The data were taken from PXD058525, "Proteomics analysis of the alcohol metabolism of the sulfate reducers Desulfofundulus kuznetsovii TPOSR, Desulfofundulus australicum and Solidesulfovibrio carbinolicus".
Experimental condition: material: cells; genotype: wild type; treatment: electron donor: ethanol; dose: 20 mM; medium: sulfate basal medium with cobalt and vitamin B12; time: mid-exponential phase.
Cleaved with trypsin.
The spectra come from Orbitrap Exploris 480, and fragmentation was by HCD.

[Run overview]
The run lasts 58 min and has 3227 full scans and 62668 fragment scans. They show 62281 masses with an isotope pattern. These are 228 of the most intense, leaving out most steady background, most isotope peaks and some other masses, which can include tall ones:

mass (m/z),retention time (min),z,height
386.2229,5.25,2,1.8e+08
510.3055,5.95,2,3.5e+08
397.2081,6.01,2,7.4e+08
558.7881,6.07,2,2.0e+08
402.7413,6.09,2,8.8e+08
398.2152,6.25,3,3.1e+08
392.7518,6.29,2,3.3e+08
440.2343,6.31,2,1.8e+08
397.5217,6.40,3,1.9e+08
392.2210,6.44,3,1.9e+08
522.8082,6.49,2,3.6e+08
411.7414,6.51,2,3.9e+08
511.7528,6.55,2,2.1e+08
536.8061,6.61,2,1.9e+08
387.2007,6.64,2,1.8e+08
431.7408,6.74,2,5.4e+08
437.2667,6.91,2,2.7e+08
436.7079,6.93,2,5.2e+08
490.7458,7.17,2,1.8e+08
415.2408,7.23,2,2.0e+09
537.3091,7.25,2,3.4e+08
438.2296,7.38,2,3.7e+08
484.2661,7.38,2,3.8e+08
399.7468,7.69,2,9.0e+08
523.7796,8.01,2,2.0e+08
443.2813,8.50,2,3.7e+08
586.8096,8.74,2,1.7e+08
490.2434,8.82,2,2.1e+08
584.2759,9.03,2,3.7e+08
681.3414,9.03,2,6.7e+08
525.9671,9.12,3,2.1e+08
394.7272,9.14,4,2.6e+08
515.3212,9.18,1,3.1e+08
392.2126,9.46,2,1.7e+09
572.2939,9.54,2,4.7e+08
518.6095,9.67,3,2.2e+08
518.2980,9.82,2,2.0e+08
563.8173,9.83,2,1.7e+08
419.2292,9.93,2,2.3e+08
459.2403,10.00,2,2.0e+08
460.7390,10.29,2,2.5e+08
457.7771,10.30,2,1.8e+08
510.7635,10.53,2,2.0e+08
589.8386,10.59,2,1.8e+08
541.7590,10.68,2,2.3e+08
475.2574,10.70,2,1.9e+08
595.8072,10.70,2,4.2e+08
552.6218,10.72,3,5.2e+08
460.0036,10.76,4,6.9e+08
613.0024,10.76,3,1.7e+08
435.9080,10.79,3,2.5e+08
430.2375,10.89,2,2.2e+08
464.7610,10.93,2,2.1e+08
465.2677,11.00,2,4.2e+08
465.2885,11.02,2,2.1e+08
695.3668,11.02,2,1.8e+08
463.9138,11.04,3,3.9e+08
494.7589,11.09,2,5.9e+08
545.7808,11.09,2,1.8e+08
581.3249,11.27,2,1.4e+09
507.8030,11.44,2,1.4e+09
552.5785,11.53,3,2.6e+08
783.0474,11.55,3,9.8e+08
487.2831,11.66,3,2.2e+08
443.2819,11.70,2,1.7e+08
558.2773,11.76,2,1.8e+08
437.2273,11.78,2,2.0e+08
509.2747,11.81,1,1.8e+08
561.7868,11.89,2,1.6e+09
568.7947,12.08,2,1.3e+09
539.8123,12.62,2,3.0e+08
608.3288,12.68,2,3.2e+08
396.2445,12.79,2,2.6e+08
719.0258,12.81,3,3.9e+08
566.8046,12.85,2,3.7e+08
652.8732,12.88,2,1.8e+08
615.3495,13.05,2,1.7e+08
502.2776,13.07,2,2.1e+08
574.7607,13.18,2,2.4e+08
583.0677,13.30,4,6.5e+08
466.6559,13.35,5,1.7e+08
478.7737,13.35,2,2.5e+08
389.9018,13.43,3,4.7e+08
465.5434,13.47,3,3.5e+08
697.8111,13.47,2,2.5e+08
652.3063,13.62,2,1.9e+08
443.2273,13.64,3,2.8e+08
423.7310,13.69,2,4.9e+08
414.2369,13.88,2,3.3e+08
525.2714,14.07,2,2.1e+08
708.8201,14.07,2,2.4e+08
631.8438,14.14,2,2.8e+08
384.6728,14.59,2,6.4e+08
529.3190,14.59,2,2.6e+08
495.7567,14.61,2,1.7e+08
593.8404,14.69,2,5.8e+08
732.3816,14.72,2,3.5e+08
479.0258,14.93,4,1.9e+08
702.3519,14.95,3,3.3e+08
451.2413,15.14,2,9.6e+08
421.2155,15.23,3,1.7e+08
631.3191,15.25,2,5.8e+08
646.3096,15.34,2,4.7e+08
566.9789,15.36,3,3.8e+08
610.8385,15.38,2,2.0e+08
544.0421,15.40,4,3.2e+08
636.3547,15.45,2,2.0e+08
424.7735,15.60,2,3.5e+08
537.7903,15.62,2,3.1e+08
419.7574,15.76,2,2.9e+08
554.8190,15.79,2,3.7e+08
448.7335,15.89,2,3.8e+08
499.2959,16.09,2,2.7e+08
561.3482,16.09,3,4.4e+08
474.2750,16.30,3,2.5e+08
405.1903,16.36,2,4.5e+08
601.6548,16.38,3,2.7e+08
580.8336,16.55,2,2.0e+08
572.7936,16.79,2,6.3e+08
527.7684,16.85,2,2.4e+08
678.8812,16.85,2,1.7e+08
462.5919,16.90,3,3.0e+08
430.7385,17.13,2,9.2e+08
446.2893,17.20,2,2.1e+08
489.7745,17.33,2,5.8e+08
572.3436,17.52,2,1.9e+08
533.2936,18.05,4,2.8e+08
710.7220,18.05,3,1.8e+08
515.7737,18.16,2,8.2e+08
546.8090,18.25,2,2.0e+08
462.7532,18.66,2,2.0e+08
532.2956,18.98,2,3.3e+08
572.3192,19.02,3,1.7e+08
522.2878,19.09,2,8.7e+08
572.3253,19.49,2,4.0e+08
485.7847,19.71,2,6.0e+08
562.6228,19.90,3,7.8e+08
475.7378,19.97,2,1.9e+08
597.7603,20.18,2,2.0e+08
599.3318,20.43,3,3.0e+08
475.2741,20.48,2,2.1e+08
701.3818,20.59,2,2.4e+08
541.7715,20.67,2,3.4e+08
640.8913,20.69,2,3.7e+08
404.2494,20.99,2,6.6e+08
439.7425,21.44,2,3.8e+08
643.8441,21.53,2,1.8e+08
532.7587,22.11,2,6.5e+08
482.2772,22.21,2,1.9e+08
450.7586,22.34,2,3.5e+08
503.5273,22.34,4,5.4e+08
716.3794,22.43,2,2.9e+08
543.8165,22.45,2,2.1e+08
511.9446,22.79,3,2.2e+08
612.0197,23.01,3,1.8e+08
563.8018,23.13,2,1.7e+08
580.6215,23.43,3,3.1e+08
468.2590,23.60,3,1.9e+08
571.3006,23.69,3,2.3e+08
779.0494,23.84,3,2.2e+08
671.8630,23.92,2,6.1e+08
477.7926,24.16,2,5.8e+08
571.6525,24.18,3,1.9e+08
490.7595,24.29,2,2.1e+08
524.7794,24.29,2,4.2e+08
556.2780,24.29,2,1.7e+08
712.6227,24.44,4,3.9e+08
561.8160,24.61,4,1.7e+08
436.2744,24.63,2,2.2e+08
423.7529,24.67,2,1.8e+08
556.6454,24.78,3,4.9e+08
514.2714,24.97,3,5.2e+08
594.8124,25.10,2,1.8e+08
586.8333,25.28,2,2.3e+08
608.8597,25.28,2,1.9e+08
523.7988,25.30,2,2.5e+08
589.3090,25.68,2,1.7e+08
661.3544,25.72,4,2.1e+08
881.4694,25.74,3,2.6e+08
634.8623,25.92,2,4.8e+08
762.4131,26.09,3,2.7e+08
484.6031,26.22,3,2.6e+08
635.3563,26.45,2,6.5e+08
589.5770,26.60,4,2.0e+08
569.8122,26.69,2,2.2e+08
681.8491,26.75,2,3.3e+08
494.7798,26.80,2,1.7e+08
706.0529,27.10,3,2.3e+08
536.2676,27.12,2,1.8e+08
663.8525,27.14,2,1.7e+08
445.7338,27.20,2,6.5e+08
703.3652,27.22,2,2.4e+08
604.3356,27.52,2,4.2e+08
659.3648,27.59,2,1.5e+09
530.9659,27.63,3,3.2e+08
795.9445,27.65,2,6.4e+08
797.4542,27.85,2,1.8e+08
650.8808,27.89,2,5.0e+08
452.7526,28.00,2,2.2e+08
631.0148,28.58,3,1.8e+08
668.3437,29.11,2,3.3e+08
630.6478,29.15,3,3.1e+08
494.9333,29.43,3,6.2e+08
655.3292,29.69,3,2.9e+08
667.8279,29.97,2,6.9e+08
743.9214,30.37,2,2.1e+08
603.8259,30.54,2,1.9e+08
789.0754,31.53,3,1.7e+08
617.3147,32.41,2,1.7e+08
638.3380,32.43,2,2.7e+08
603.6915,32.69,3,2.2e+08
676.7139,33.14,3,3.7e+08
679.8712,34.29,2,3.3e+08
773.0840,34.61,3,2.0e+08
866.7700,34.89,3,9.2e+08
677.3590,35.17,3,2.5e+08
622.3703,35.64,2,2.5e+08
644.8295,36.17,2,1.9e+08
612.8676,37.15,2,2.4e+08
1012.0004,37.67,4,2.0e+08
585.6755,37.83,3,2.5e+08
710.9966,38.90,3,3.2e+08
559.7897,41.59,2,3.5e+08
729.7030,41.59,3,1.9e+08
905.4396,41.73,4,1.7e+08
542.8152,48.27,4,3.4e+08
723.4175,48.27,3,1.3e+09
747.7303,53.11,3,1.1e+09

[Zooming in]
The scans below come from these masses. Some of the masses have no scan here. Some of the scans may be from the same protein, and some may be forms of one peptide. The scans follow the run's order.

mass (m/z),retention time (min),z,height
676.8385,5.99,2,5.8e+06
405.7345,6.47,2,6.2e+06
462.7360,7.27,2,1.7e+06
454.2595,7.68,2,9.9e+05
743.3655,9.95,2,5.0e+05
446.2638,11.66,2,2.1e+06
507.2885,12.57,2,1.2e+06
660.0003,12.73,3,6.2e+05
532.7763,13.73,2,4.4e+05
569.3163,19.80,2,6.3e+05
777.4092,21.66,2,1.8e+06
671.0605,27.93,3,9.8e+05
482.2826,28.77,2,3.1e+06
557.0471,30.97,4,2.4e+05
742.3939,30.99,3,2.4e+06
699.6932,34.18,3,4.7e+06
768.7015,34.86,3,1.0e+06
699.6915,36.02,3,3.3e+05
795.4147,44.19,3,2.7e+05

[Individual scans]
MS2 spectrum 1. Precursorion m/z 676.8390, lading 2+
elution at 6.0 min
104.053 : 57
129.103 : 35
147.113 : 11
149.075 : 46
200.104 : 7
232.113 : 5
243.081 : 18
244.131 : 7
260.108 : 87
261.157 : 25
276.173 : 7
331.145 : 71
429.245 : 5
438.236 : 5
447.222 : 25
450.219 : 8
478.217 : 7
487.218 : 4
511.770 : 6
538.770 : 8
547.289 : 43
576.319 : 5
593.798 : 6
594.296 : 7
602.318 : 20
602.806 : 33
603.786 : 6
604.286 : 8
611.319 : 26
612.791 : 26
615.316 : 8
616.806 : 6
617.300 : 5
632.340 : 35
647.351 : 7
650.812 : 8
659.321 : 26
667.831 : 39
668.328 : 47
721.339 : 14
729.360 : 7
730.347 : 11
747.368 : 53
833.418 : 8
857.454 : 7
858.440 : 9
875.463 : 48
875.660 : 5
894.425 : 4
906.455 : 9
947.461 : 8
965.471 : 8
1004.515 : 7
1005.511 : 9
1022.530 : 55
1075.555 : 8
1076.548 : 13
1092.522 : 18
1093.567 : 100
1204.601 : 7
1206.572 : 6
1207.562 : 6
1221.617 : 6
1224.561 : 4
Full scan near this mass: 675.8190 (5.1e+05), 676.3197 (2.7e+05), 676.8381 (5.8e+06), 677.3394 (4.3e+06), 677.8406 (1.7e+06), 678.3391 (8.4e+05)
Top hit: MQAFKDGKGENK - firm, 99%
Source protein: Cytochrome C (C3Y92_17290, A0A4P6HNS2, Solidesulfovibrio carbinolicus)
Peak identities: 104.053 (M immonium) | 129.103 (y1-H2O) | 147.113 (y1) | 200.104 (QA internal) | 232.113 (a2) | 243.081 (b2-NH3) | 244.131 (y2-NH3) | 260.108 (b2) | 261.157 (y2) | 276.173 (FK internal) | 331.145 (b3) | 429.245 (KDGK internal) | 438.236 (y8^2+) | 447.222 (y4) | 450.219 (a4) | 478.217 (b4) | 511.770 (y9^2+) | 538.770 (y10-NH3^2+) | 547.289 (y10^2+) | 602.318 (y11-H2O^2+) | 602.806 (y11-NH3^2+) | 603.786 (b11^2+) | 604.286 (b11^2+ iso1) | 611.319 (y11^2+) | 615.316 (y6-NH3) | 632.340 (y6) | 667.831 (parent-H2O^2+) | 668.328 (parent-NH3^2+) | 721.339 (b6) | 729.360 (y7-H2O) | 730.347 (y7-NH3) | 747.368 (y7) | 857.454 (y8-H2O) | 858.440 (y8-NH3) | 875.463 (y8) | 906.455 (b8) | 1004.515 (y9-H2O) | 1005.511 (y9-NH3) | 1022.530 (y9) | 1075.555 (y10-H2O) | 1076.548 (y10-NH3) | 1092.522 (b10) | 1093.567 (y10) | 1204.601 (y11-NH3) | 1206.572 (b11)

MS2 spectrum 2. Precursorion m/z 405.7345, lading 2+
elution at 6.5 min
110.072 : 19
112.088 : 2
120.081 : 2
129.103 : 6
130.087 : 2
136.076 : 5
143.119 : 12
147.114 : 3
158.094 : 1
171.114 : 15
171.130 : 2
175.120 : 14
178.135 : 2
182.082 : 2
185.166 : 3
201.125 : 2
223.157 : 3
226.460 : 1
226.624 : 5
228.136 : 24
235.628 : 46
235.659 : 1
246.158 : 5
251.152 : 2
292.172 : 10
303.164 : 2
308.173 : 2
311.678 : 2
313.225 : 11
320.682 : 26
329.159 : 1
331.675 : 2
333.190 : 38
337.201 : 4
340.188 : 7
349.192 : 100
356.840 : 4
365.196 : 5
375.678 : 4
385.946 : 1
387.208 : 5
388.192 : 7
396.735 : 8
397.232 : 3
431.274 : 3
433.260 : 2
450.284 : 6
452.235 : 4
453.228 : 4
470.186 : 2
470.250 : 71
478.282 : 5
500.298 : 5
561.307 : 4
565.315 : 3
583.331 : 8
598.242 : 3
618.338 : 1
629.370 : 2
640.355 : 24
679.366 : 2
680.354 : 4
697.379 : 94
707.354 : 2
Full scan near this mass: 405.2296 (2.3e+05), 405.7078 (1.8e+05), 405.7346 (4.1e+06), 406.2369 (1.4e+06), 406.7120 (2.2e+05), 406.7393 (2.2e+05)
Top hit: LGGLHSAR - firm, 99%
Source protein: Aspartate/glutamate racemase (C3Y92_00705, A0A4P6HFW8, Solidesulfovibrio carbinolicus)
Peak identities: 110.072 (H immonium) | 112.088 (R-NH3 immonium) | 143.119 (a2) | 158.094 (y1-NH3) | 171.114 (b2) | 175.120 (y1) | 223.157 (LH-CO internal) | 226.624 (y4-H2O^2+) | 228.136 (b3) | 235.628 (y4^2+) | 246.158 (y2) | 251.152 (LH internal) | 292.172 (y5^2+) | 308.173 (GLH internal) | 311.678 (y6-H2O^2+) | 320.682 (y6^2+) | 333.190 (y3) | 340.188 (y7-H2O^2+) | 349.192 (y7^2+) | 365.196 (GGLH internal) | 450.284 (a5) | 452.235 (y4-H2O) | 453.228 (y4-NH3) | 470.250 (y4) | 478.282 (b5) | 565.315 (b6) | 583.331 (y5) | 618.338 (b7-H2O) | 640.355 (y6) | 679.366 (y7-H2O) | 680.354 (y7-NH3) | 697.379 (y7)

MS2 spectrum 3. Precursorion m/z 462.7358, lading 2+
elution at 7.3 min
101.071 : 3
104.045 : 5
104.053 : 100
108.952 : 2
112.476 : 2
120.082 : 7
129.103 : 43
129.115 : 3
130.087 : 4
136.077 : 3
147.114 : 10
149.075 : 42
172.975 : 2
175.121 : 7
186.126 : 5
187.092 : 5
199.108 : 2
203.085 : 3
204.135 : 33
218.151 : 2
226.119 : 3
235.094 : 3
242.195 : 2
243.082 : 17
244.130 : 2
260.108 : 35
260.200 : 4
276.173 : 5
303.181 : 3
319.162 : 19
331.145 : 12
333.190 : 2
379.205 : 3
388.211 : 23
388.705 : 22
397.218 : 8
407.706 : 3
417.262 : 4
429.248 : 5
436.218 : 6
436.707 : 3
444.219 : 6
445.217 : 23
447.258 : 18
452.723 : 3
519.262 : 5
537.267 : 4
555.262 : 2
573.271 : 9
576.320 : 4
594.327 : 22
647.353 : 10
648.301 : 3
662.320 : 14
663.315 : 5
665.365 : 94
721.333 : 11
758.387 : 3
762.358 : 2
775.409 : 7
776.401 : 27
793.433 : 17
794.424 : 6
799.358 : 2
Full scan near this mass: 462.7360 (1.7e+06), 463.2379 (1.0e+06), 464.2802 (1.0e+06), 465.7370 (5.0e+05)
Relative to scan 1, this peptide measures about 428.21 Da lighter. Recurring here: that scan's b2, b3, b6 and y1. Moved by the same mass: scan 1's y6 to 204.135 (y2 here), y7 to 319.162 (y3 here), y8 to 447.258 (y4 here), y9 to 594.327 (y5 here), y10 to 665.365 (y6 here).
Top hit: MQAFKDGK - firm, 99%
Source protein: Cytochrome C (C3Y92_17290, A0A4P6HNS2, Solidesulfovibrio carbinolicus)
Peak identities: 101.071 (Q immonium) | 104.053 (M immonium) | 120.082 (F immonium) | 129.103 (y1-H2O) | 130.087 (y1-NH3) | 147.114 (y1) | 186.126 (y2-H2O) | 204.135 (y2) | 243.082 (b2-NH3) | 244.130 (KD internal) | 260.108 (b2) | 276.173 (FK internal) | 319.162 (y3) | 331.145 (b3) | 333.190 (y6^2+) | 388.211 (y7-H2O^2+) | 388.705 (y7-NH3^2+) | 397.218 (y7^2+) | 429.248 (y4-H2O) | 447.258 (y4) | 576.320 (y5-H2O) | 594.327 (y5) | 647.353 (y6-H2O) | 665.365 (y6) | 721.333 (b6) | 775.409 (y7-H2O) | 776.401 (y7-NH3)

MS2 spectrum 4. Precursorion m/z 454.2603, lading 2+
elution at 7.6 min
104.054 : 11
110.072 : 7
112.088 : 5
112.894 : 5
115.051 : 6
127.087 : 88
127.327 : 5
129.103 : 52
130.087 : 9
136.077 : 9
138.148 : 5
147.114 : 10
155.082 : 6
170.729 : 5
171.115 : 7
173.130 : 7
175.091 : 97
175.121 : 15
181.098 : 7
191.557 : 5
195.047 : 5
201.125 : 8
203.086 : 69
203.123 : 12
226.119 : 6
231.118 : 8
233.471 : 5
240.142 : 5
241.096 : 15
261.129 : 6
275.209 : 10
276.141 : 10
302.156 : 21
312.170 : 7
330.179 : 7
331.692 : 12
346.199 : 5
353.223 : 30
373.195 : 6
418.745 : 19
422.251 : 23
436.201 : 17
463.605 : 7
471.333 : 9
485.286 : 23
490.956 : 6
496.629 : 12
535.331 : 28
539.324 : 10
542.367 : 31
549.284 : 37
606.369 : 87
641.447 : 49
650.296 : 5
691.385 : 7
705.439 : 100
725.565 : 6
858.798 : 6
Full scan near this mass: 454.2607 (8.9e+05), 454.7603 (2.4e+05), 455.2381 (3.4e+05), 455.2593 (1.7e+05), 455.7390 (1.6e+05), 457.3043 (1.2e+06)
Top hit: AMVAIM(ox)KK - firm, 99%
Source protein: Cytochrome C (C3Y92_17290, A0A4P6HNS2, Solidesulfovibrio carbinolicus)
Peak identities: 104.054 (M immonium) | 129.103 (y1-H2O) | 130.087 (y1-NH3) | 147.114 (y1) | 171.115 (VA internal) | 175.091 (a2) | 203.086 (b2) | 203.123 (MV-CO internal) | 231.118 (MV internal) | 261.129 (IM(ox) internal) | 275.209 (y2) | 276.141 (M(ox)K internal) | 302.156 (b3) | 353.223 (y6^2+) | 373.195 (b4) | 418.745 (y7^2+) | 422.251 (y3) | 471.333 (y4-CH4SO) | 535.331 (y4) | 542.367 (y5-CH4SO) | 606.369 (y5) | 705.439 (y6)

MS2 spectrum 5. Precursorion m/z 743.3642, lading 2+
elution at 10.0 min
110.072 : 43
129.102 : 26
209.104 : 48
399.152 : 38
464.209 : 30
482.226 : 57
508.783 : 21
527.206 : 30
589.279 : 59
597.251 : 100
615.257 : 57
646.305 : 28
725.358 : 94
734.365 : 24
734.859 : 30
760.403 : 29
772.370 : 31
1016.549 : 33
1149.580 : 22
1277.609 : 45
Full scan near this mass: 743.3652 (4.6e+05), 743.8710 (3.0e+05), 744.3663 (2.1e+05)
Top hit: HAQEQYQLAGGGAR - tentative, 55%
Source protein: Uncharacterized protein (C3Y92_20555, A0A4P6HU02, Solidesulfovibrio carbinolicus), if the peptide is right
Peak identities: 110.072 (H immonium) | 209.104 (b2) | 734.365 (parent-H2O^2+) | 734.859 (parent-NH3^2+) | 1149.580 (y11) | 1277.609 (y12)

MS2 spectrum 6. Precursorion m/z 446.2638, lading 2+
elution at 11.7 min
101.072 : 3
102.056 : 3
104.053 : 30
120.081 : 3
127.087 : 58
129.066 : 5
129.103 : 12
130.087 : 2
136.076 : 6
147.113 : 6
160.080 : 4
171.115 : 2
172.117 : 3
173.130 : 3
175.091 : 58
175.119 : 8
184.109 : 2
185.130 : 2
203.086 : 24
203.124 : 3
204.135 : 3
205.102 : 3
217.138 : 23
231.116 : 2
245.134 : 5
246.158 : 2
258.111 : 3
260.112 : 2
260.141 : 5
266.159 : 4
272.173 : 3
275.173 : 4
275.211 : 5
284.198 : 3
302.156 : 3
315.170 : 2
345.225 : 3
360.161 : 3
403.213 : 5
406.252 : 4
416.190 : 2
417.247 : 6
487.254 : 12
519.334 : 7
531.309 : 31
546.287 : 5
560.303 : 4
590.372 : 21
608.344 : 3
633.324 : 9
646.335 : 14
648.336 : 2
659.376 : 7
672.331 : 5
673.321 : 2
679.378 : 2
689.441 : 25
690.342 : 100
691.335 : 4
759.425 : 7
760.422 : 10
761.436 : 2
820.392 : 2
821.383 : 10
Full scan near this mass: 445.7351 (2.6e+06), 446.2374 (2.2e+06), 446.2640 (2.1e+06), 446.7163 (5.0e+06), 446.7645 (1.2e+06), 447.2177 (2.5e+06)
Relative to scan 4, this peptide measures about 15.99 Da lighter. The peaks in common include scan 4's b2, b3, y1 and y2. Shifted by that mass, divided by the ion's charge: scan 4's y3 to 406.252, y4 to 519.334, y5 to 590.372, y6 to 689.441, y6^2+ to 345.225.
Top hit: AMVAIMKK - firm, 99%
Source protein: Cytochrome C (C3Y92_17290, A0A4P6HNS2, Solidesulfovibrio carbinolicus)
Peak identities: 104.053 (M immonium) | 129.103 (y1-H2O) | 130.087 (y1-NH3) | 147.113 (y1) | 175.091 (a2) | 203.086 (b2) | 275.211 (y2) | 284.198 (VAI internal) | 302.156 (b3) | 345.225 (y6^2+) | 406.252 (y3) | 519.334 (y4) | 590.372 (y5) | 689.441 (y6)
Another precursor seems to contribute: AGEFPDGAK [z=2] - 129.066 (b2) | 258.111 (b3) | 275.173 (y3) | 487.254 (y5) | 820.392 (y8)

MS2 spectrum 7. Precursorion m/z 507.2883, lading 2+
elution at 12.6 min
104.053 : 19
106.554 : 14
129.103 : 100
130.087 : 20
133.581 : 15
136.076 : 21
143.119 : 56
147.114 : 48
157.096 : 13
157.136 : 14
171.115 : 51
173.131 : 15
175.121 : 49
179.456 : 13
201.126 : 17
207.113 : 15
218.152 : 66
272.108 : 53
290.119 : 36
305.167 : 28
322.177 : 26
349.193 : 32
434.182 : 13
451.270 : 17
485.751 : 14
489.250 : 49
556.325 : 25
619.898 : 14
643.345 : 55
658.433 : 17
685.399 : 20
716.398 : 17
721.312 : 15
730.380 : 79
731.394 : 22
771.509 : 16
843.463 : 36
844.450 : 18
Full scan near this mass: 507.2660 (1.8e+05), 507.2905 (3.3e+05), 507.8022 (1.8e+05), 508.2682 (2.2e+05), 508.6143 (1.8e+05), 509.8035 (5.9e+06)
Top hit: VAISPVNDAK - good, 90%
Source protein: Sensory/regulatory protein RpfC (C3Y92_06955, A0A4P6HIT3, Solidesulfovibrio carbinolicus)
Peak identities: 129.103 (y1-H2O) | 130.087 (y1-NH3) | 143.119 (a2) | 147.114 (y1) | 171.115 (b2) | 201.126 (y2-NH3) | 218.152 (y2) | 322.177 (y6^2+) | 643.345 (y6) | 730.380 (y7) | 843.463 (y8)

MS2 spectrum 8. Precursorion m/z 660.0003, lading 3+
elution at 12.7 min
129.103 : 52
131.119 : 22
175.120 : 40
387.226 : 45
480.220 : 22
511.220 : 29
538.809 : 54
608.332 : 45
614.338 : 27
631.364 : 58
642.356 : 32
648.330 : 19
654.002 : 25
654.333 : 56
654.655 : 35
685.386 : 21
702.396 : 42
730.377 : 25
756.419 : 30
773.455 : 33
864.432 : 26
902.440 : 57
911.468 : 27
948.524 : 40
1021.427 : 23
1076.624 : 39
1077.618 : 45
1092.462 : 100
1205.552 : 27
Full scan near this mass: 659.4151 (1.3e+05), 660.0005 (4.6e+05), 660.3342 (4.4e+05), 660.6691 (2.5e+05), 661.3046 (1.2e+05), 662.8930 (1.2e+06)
Top hit: AYQREDEEAIAAGGSVRR - good, 90%
Source protein: Sensory/regulatory protein RpfC (C3Y92_06955, A0A4P6HIT3, Solidesulfovibrio carbinolicus)
Peak identities: 175.120 (y1) | 387.226 (y8^2+) | 511.220 (b8^2+) | 608.332 (y12^2+) | 614.338 (y6-NH3) | 631.364 (y6) | 654.002 (parent-H2O^3+) | 654.333 (parent-NH3^3+) | 685.386 (y7-NH3) | 702.396 (y7) | 730.377 (y14^2+) | 756.419 (y8-NH3) | 773.455 (y8) | 902.440 (b17^2+) | 1021.427 (b8) | 1092.462 (b9) | 1205.552 (b10)

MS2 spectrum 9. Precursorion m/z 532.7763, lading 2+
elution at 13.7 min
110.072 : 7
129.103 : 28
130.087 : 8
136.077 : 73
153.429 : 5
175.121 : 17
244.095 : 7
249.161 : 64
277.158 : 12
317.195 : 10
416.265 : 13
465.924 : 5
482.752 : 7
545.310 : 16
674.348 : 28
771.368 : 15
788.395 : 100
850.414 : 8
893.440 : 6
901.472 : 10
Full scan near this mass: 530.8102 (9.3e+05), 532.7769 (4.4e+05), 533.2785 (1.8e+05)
Top hit: YLNEEVAAR - firm, 99%
Source protein: Aspartate/glutamate racemase (C3Y92_00705, A0A4P6HFW8, Solidesulfovibrio carbinolicus)
Peak identities: 136.077 (Y immonium) | 175.121 (y1) | 244.095 (NE internal) | 249.161 (a2) | 277.158 (b2) | 317.195 (y3) | 416.265 (y4) | 545.310 (y5) | 674.348 (y6) | 771.368 (y7-NH3) | 788.395 (y7) | 901.472 (y8)

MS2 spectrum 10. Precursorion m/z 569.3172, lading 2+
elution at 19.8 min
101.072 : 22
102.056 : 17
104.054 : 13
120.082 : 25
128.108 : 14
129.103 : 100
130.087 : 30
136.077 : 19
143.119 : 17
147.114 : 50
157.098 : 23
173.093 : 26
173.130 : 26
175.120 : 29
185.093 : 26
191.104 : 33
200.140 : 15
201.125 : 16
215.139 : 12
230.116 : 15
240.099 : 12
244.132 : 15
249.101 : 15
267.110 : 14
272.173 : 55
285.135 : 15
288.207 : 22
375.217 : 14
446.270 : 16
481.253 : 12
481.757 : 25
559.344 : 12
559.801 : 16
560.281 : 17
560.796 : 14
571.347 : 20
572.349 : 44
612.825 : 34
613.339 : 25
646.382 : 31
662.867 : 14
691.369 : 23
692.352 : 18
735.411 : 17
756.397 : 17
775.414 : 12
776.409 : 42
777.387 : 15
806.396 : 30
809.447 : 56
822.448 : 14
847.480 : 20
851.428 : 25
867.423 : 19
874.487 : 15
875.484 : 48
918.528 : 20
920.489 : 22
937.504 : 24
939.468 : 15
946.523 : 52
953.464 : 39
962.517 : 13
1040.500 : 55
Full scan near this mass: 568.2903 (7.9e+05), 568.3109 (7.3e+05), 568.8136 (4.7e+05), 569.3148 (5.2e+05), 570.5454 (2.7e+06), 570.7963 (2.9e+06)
Top hit: VTQYSLAEVK - firm, 99%
Source protein: Sensory/regulatory protein RpfC (C3Y92_06955, A0A4P6HIT3, Solidesulfovibrio carbinolicus)
Peak identities: 101.072 (Q immonium) | 102.056 (E immonium) | 129.103 (y1-H2O) | 130.087 (y1-NH3) | 136.077 (Y immonium) | 147.114 (y1) | 173.130 (a2) | 201.125 (b2) | 446.270 (y4) | 559.344 (y5) | 560.796 (parent-NH3^2+) | 646.382 (y6) | 692.352 (b6) | 809.447 (y7) | 920.489 (y8-NH3) | 937.504 (y8)

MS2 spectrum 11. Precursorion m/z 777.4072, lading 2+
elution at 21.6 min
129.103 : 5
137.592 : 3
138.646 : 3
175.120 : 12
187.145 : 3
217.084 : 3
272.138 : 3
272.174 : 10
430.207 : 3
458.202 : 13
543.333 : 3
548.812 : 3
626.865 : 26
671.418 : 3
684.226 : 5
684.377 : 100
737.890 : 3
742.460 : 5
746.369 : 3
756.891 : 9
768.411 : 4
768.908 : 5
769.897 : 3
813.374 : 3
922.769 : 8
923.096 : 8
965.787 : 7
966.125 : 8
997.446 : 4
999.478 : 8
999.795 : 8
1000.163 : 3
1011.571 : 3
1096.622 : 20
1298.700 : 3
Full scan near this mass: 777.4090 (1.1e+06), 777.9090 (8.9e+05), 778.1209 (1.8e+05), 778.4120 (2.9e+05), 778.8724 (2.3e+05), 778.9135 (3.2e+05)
Top hit: ADDRPGAEAILAGAAR - good, 90%
Source protein: Aspartate/glutamate racemase (C3Y92_00705, A0A4P6HFW8, Solidesulfovibrio carbinolicus)
Peak identities: 175.120 (y1) | 272.138 (DR internal) | 430.207 (a4) | 458.202 (b4) | 548.812 (y12^2+) | 626.865 (y13^2+) | 671.418 (y7) | 684.377 (y14^2+) | 742.460 (y8) | 768.411 (parent-H2O^2+) | 768.908 (parent-H2O^2+ iso1) | 1096.622 (y12)

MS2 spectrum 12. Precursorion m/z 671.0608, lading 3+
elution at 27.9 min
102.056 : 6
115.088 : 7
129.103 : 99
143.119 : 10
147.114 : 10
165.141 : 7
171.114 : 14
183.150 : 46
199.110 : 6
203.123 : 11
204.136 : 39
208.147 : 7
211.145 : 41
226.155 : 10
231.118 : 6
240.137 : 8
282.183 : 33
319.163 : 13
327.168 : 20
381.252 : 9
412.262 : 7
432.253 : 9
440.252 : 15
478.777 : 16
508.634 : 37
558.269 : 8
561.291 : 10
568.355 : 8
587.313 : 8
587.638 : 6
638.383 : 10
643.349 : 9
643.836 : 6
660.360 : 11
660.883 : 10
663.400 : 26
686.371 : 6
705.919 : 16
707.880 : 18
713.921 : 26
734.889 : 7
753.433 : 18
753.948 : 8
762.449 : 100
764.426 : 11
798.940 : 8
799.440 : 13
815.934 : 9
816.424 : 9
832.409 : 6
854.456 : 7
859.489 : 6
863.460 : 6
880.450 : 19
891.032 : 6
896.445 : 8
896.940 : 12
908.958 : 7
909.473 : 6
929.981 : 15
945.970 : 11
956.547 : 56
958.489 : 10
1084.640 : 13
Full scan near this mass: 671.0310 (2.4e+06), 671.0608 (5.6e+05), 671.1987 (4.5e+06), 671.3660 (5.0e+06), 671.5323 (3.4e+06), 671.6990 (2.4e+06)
Top hit: VMEKLPTVADKDLPTILK - good, 90%
Source protein: Dihydroxyacetone kinase subunit L (dhaL, A0A4P6HMW1, Solidesulfovibrio carbinolicus)
Peak identities: 102.056 (E immonium) | 129.103 (y1-H2O) | 147.114 (y1) | 203.123 (a2) | 231.118 (b2) | 705.919 (y13^2+) | 753.948 (y14-NH3^2+) | 799.440 (b7) | 891.032 (y16^2+) | 956.547 (y17^2+)

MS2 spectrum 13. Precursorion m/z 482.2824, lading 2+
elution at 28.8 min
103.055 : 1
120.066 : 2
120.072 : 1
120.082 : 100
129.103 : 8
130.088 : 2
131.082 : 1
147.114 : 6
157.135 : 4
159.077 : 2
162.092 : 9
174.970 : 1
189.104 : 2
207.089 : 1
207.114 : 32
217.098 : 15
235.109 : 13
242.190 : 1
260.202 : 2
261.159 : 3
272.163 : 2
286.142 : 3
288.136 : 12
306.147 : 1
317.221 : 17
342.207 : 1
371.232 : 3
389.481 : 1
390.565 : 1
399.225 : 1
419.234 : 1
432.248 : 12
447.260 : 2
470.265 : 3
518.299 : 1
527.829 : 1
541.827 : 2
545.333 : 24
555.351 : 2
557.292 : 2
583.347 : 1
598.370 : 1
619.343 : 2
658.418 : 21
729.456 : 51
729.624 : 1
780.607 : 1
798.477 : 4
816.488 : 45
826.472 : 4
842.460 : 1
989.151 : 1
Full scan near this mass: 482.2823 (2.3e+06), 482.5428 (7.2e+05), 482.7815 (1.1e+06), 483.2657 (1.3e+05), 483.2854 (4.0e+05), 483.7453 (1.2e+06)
Top hit: FSAILDGLK - firm, 99%
Source protein: Aspartate/glutamate racemase (C3Y92_00705, A0A4P6HFW8, Solidesulfovibrio carbinolicus)
Peak identities: 120.082 (F immonium) | 129.103 (y1-H2O) | 130.088 (y1-NH3) | 131.082 (SA-CO internal) | 147.114 (y1) | 159.077 (SA internal) | 207.114 (a2) | 217.098 (b2-H2O) | 235.109 (b2) | 242.190 (y2-H2O) | 260.202 (y2) | 272.163 (SAI internal) | 286.142 (LDG internal) | 288.136 (b3-H2O) | 306.147 (b3) | 317.221 (y3) | 342.207 (ILD internal) | 399.225 (ILDG internal) | 419.234 (b4) | 432.248 (y4) | 545.333 (y5) | 658.418 (y6) | 729.456 (y7) | 798.477 (y8-H2O) | 816.488 (y8)

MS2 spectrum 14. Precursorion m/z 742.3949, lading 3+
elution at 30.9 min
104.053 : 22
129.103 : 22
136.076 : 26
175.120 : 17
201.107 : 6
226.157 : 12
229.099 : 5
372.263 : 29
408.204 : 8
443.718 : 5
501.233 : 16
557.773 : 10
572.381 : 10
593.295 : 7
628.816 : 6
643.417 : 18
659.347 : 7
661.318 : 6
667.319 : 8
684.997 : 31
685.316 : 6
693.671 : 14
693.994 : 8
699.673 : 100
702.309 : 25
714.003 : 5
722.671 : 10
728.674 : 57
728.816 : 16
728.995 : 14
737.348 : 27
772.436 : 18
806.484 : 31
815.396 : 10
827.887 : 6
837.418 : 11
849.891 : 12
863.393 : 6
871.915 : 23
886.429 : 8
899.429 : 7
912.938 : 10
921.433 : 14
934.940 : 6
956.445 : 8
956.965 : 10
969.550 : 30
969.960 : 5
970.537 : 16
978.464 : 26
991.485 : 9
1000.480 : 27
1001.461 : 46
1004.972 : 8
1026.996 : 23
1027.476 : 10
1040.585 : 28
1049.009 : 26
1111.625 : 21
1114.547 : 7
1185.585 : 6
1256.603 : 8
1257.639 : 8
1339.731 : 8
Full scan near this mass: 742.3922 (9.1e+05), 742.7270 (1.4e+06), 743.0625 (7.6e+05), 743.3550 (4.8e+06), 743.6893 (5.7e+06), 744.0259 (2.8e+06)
Top hit: KQSDENIADLAAYYASLPKK - firm, 99%
Source protein: Cytochrome C (C3Y92_17290, A0A4P6HNS2, Solidesulfovibrio carbinolicus)
Peak identities: 129.103 (y1-H2O) | 136.076 (Y immonium) | 372.263 (y3) | 408.204 (b7^2+) | 443.718 (b8^2+) | 501.233 (b9^2+) | 557.773 (b10^2+) | 572.381 (y5) | 593.295 (b11^2+) | 628.816 (b12^2+) | 643.417 (y6) | 702.309 (b6) | 806.484 (y7) | 815.396 (b7) | 886.429 (b8) | 969.550 (y8) | 1001.461 (b9) | 1040.585 (y9) | 1111.625 (y10) | 1114.547 (b10) | 1185.585 (b11) | 1256.603 (b12) | 1339.731 (y12)

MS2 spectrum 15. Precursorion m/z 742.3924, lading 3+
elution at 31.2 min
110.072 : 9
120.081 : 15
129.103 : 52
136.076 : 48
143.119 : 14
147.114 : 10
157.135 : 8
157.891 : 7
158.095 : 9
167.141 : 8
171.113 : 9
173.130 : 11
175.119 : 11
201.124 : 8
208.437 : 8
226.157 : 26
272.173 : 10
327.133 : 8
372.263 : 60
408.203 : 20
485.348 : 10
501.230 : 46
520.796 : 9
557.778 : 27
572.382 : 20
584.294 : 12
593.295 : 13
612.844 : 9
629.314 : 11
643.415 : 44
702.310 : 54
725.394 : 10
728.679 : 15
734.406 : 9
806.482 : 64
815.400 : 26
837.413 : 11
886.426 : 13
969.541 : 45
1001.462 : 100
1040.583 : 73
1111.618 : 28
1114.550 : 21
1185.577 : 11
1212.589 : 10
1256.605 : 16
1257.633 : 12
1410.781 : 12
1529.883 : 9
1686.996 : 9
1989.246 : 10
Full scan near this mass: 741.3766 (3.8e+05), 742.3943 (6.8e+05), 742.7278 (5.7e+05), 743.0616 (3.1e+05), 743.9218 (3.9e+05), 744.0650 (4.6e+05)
The same precursor as scan 14 and at about the same time. Recurring here: scan 14's b12, y3, y5, y6, y7, y8, y9 and y10.
Top hit: KQSDENIADLAAYYASLPKK - firm, 99%
Source protein: Cytochrome C (C3Y92_17290, A0A4P6HNS2, Solidesulfovibrio carbinolicus)
Peak identities: 120.081 (b2-H2O^2+) | 129.103 (y1-H2O) | 136.076 (Y immonium) | 147.114 (y1) | 173.130 (SL-CO internal) | 201.124 (SL internal) | 226.157 (PK internal) | 327.133 (YY internal) | 372.263 (y3) | 408.203 (b7^2+) | 485.348 (y4) | 501.230 (b9^2+) | 520.796 (y9^2+) | 557.778 (b10^2+) | 572.382 (y5) | 584.294 (b11-H2O^2+) | 593.295 (b11^2+) | 612.844 (y11^2+) | 643.415 (y6) | 702.310 (b6) | 806.482 (y7) | 815.400 (b7) | 886.426 (b8) | 969.541 (y8) | 1001.462 (b9) | 1040.583 (y9) | 1111.618 (y10) | 1114.550 (b10) | 1185.577 (b11) | 1256.605 (b12) | 1410.781 (y13)

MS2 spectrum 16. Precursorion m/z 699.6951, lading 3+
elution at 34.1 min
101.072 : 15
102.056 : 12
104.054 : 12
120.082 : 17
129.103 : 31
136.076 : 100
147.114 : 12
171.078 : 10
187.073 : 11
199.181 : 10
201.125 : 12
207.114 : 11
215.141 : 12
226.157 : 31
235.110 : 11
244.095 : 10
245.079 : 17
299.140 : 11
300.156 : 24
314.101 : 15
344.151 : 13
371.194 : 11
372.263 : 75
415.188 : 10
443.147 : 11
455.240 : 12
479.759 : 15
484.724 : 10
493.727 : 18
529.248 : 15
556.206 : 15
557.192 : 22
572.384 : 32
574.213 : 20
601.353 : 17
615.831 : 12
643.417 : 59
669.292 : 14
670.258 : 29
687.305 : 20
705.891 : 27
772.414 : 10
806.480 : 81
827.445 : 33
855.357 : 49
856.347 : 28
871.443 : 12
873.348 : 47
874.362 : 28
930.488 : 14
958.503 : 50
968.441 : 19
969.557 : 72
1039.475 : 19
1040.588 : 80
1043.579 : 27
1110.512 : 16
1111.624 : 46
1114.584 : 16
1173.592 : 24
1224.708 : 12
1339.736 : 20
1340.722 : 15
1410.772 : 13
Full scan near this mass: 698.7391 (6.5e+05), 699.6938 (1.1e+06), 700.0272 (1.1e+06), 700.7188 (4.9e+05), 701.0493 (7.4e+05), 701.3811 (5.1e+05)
Compared with scan 15, this peptide measures about 128.09 Da lighter. The peaks in common include that scan's y3, y5, y6, y7, y8, y9, y10 and y13. Shifted by that mass: that scan's b6 to 574.213 (b5 here), b7 to 687.305 (b6 here).
Top hit: QSDENIADLAAYYASLPKK - firm, 99%
Source protein: Cytochrome C (C3Y92_17290, A0A4P6HNS2, Solidesulfovibrio carbinolicus)
Peak identities: 101.072 (a1) | 102.056 (E immonium) | 129.103 (y1-H2O) | 136.076 (Y immonium) | 147.114 (y1) | 187.073 (AD internal) | 201.125 (SL internal) | 207.114 (AY-CO internal) | 226.157 (PK internal) | 235.110 (AY internal) | 244.095 (EN internal) | 245.079 (DE internal) | 300.156 (IAD internal) | 314.101 (b3-NH3) | 371.194 (ADLA internal) | 372.263 (y3) | 443.147 (b4-NH3) | 556.206 (b5-H2O) | 557.192 (b5-NH3) | 572.384 (y5) | 574.213 (b5) | 643.417 (y6) | 669.292 (b6-H2O) | 687.305 (b6) | 705.891 (y13^2+) | 806.480 (y7) | 855.357 (b8-H2O) | 856.347 (b8-NH3) | 968.441 (b9-H2O) | 969.557 (y8) | 1039.475 (b10-H2O) | 1040.588 (y9) | 1110.512 (b11-H2O) | 1111.624 (y10) | 1224.708 (y11) | 1339.736 (y12) | 1410.772 (y13)

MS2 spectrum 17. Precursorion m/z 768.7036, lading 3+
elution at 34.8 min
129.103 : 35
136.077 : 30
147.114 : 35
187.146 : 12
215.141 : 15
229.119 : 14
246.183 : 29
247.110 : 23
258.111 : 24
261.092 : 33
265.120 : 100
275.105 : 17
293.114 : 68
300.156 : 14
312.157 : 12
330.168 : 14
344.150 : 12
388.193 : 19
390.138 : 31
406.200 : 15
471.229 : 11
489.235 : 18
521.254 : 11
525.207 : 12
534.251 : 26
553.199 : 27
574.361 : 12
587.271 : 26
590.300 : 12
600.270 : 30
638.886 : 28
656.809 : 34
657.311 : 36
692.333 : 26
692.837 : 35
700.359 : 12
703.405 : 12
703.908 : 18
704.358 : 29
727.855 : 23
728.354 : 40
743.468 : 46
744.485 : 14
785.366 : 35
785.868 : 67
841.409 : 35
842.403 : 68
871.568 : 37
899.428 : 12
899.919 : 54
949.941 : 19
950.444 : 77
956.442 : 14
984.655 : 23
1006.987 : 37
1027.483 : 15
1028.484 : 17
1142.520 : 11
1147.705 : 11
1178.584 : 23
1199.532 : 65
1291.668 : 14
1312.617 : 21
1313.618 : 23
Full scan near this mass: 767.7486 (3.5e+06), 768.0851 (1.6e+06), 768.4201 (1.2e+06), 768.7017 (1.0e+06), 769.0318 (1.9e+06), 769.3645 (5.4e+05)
Top hit: EYLTDLDAAIGDADHGINMNR - good, 90%
Source protein: Dihydroxyacetone kinase subunit L (dhaL, A0A4P6HMW1, Solidesulfovibrio carbinolicus)
Peak identities: 136.077 (Y immonium) | 258.111 (DAA internal) | 265.120 (a2) | 275.105 (b2-H2O) | 293.114 (b2) | 300.156 (LDA internal) | 312.157 (LTD-H2O internal) | 330.168 (LTD internal) | 344.150 (DLD internal) | 388.193 (b3-H2O) | 406.200 (b3) | 489.235 (b4-H2O) | 534.251 (y4) | 600.270 (y11^2+) | 656.809 (y12^2+) | 657.311 (y12^2+ iso1) | 692.333 (y13^2+) | 692.837 (y13^2+ iso1) | 704.358 (y6) | 727.855 (y14^2+) | 728.354 (y14^2+ iso1) | 785.366 (y15^2+) | 841.409 (y7) | 899.428 (y17^2+) | 949.941 (y18^2+) | 956.442 (y8) | 1027.483 (y9) | 1028.484 (y9 iso1) | 1142.520 (y10) | 1199.532 (y11) | 1312.617 (y12) | 1313.618 (y12 iso1)
Another precursor seems to contribute: MEEYLKAALEIVK [z=2] - 147.114 (y1) | 246.183 (y2) | 261.092 (b2) | 390.138 (b3) | 553.199 (b4) | 743.468 (y7) | 871.568 (y8) | 984.655 (y9) | 1178.584 (b10) | 1291.668 (b11)

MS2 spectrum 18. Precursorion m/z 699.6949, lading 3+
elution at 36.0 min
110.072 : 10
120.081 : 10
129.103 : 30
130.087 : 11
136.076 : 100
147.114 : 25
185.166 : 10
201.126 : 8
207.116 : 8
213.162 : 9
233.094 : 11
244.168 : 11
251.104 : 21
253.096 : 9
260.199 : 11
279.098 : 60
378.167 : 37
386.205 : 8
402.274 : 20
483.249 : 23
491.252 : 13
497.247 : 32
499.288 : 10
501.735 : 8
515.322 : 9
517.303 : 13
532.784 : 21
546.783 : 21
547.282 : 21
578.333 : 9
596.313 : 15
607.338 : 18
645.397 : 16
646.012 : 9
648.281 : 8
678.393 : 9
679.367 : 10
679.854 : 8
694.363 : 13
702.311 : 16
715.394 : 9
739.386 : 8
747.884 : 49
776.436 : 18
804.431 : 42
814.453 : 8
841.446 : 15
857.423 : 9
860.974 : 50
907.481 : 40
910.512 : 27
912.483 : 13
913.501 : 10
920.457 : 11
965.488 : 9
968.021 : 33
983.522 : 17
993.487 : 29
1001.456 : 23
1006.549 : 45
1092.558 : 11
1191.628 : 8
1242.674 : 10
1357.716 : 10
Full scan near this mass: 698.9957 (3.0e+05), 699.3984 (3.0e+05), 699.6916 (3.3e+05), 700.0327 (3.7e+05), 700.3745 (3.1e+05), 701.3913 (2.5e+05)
Relative to scan 15, this peptide measures about 128.09 Da lighter. The peaks in common include scan 15's b6, b9 and y1. Moved by the same mass: that scan's y3 to 244.168 (y2 here), y6 to 515.322 (y5 here), y7 to 678.393 (y6 here), y8 to 841.446 (y7 here), y9 to 912.483 (y8 here).
Top hit: KQSDENIADLAAYYASLPK - firm, 99%
Source protein: Cytochrome C (C3Y92_17290, A0A4P6HNS2, Solidesulfovibrio carbinolicus)
Peak identities: 120.081 (b2-H2O^2+) | 129.103 (y1-H2O) | 130.087 (y1-NH3) | 136.076 (Y immonium) | 147.114 (y1) | 244.168 (y2) | 515.322 (y5) | 678.393 (y6) | 702.311 (b6) | 841.446 (y7) | 912.483 (y8) | 983.522 (y9) | 1001.456 (b9)

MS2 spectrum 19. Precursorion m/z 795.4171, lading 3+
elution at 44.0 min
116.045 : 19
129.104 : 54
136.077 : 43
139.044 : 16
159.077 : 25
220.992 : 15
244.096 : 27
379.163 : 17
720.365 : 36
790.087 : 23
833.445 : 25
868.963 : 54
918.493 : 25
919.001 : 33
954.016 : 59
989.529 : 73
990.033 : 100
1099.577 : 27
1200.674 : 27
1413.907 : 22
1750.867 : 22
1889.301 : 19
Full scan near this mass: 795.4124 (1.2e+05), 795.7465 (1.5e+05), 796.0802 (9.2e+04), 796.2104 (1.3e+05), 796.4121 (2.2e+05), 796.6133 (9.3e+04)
Top hit: DAGYAAVALLGARPLMEEAFYR - good, 90%
Source protein: Aspartate/glutamate racemase (C3Y92_00705, A0A4P6HFW8, Solidesulfovibrio carbinolicus)
Peak identities: 136.077 (Y immonium) | 159.077 (a2) | 244.096 (b3) | 720.365 (y12^2+) | 833.445 (y14^2+) | 868.963 (y15^2+) | 918.493 (y16^2+) | 919.001 (y16^2+ iso1) | 954.016 (y17^2+) | 989.529 (y18^2+) | 990.033 (y18^2+ iso1) | 1099.577 (y20^2+)

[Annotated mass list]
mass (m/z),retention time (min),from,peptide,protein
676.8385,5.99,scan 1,MQAFKDGKGENK,Cytochrome C (A0A4P6HNS2)
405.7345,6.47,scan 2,LGGLHSAR,Aspartate/glutamate racemase (A0A4P6HFW8)
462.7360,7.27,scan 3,MQAFKDGK,Cytochrome C (A0A4P6HNS2)
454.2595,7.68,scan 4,AMVAIM(ox)KK,Cytochrome C (A0A4P6HNS2)
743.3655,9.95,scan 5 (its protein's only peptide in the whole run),HAQEQYQLAGGGAR (uncertain),"Uncharacterized protein (A0A4P6HU02), if the peptide is right (rests on one peptide)"
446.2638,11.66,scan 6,AMVAIMKK,Cytochrome C (A0A4P6HNS2)
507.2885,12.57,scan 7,VAISPVNDAK,Sensory/regulatory protein RpfC (A0A4P6HIT3)
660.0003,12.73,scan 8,AYQREDEEAIAAGGSVRR,Sensory/regulatory protein RpfC (A0A4P6HIT3)
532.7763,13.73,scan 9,YLNEEVAAR,Aspartate/glutamate racemase (A0A4P6HFW8)
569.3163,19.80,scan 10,VTQYSLAEVK,Sensory/regulatory protein RpfC (A0A4P6HIT3)
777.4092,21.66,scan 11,ADDRPGAEAILAGAAR,Aspartate/glutamate racemase (A0A4P6HFW8)
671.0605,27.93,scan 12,VMEKLPTVADKDLPTILK,dhaL
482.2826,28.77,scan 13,FSAILDGLK,Aspartate/glutamate racemase (A0A4P6HFW8)
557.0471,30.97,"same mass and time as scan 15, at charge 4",KQSDENIADLAAYYASLPKK,Cytochrome C (A0A4P6HNS2)
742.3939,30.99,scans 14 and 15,KQSDENIADLAAYYASLPKK,Cytochrome C (A0A4P6HNS2)
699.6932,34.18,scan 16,QSDENIADLAAYYASLPKK,Cytochrome C (A0A4P6HNS2)
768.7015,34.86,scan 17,EYLTDLDAAIGDADHGINMNR,dhaL
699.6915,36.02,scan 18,KQSDENIADLAAYYASLPK,Cytochrome C (A0A4P6HNS2)
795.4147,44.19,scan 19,DAGYAAVALLGARPLMEEAFYR,Aspartate/glutamate racemase (A0A4P6HFW8)

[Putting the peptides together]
- Scans 1, 3, 4, 6, 14, 15, 16 and 18: 6 peptides of Cytochrome C (C3Y92_17290, A0A4P6HNS2, Solidesulfovibrio carbinolicus). These scans cover residues 56-94 of its 94 residues.
- Scans 2, 9, 11, 13 and 19: 5 peptides of Aspartate/glutamate racemase (C3Y92_00705, A0A4P6HFW8, Solidesulfovibrio carbinolicus). These scans cover residues 21-37, 54-69, 114-135 and 178-186 of its 229 residues.
- Scans 7, 8 and 10: 3 peptides of Sensory/regulatory protein RpfC (C3Y92_06955, A0A4P6HIT3, Solidesulfovibrio carbinolicus). These scans cover residues 369-378, 426-435 and 690-707 of its 1499 residues.
- Scans 12 and 17: 2 peptides of Dihydroxyacetone kinase subunit L (dhaL, A0A4P6HMW1, Solidesulfovibrio carbinolicus). These scans cover residues 24-44 and 49-66 of its 208 residues.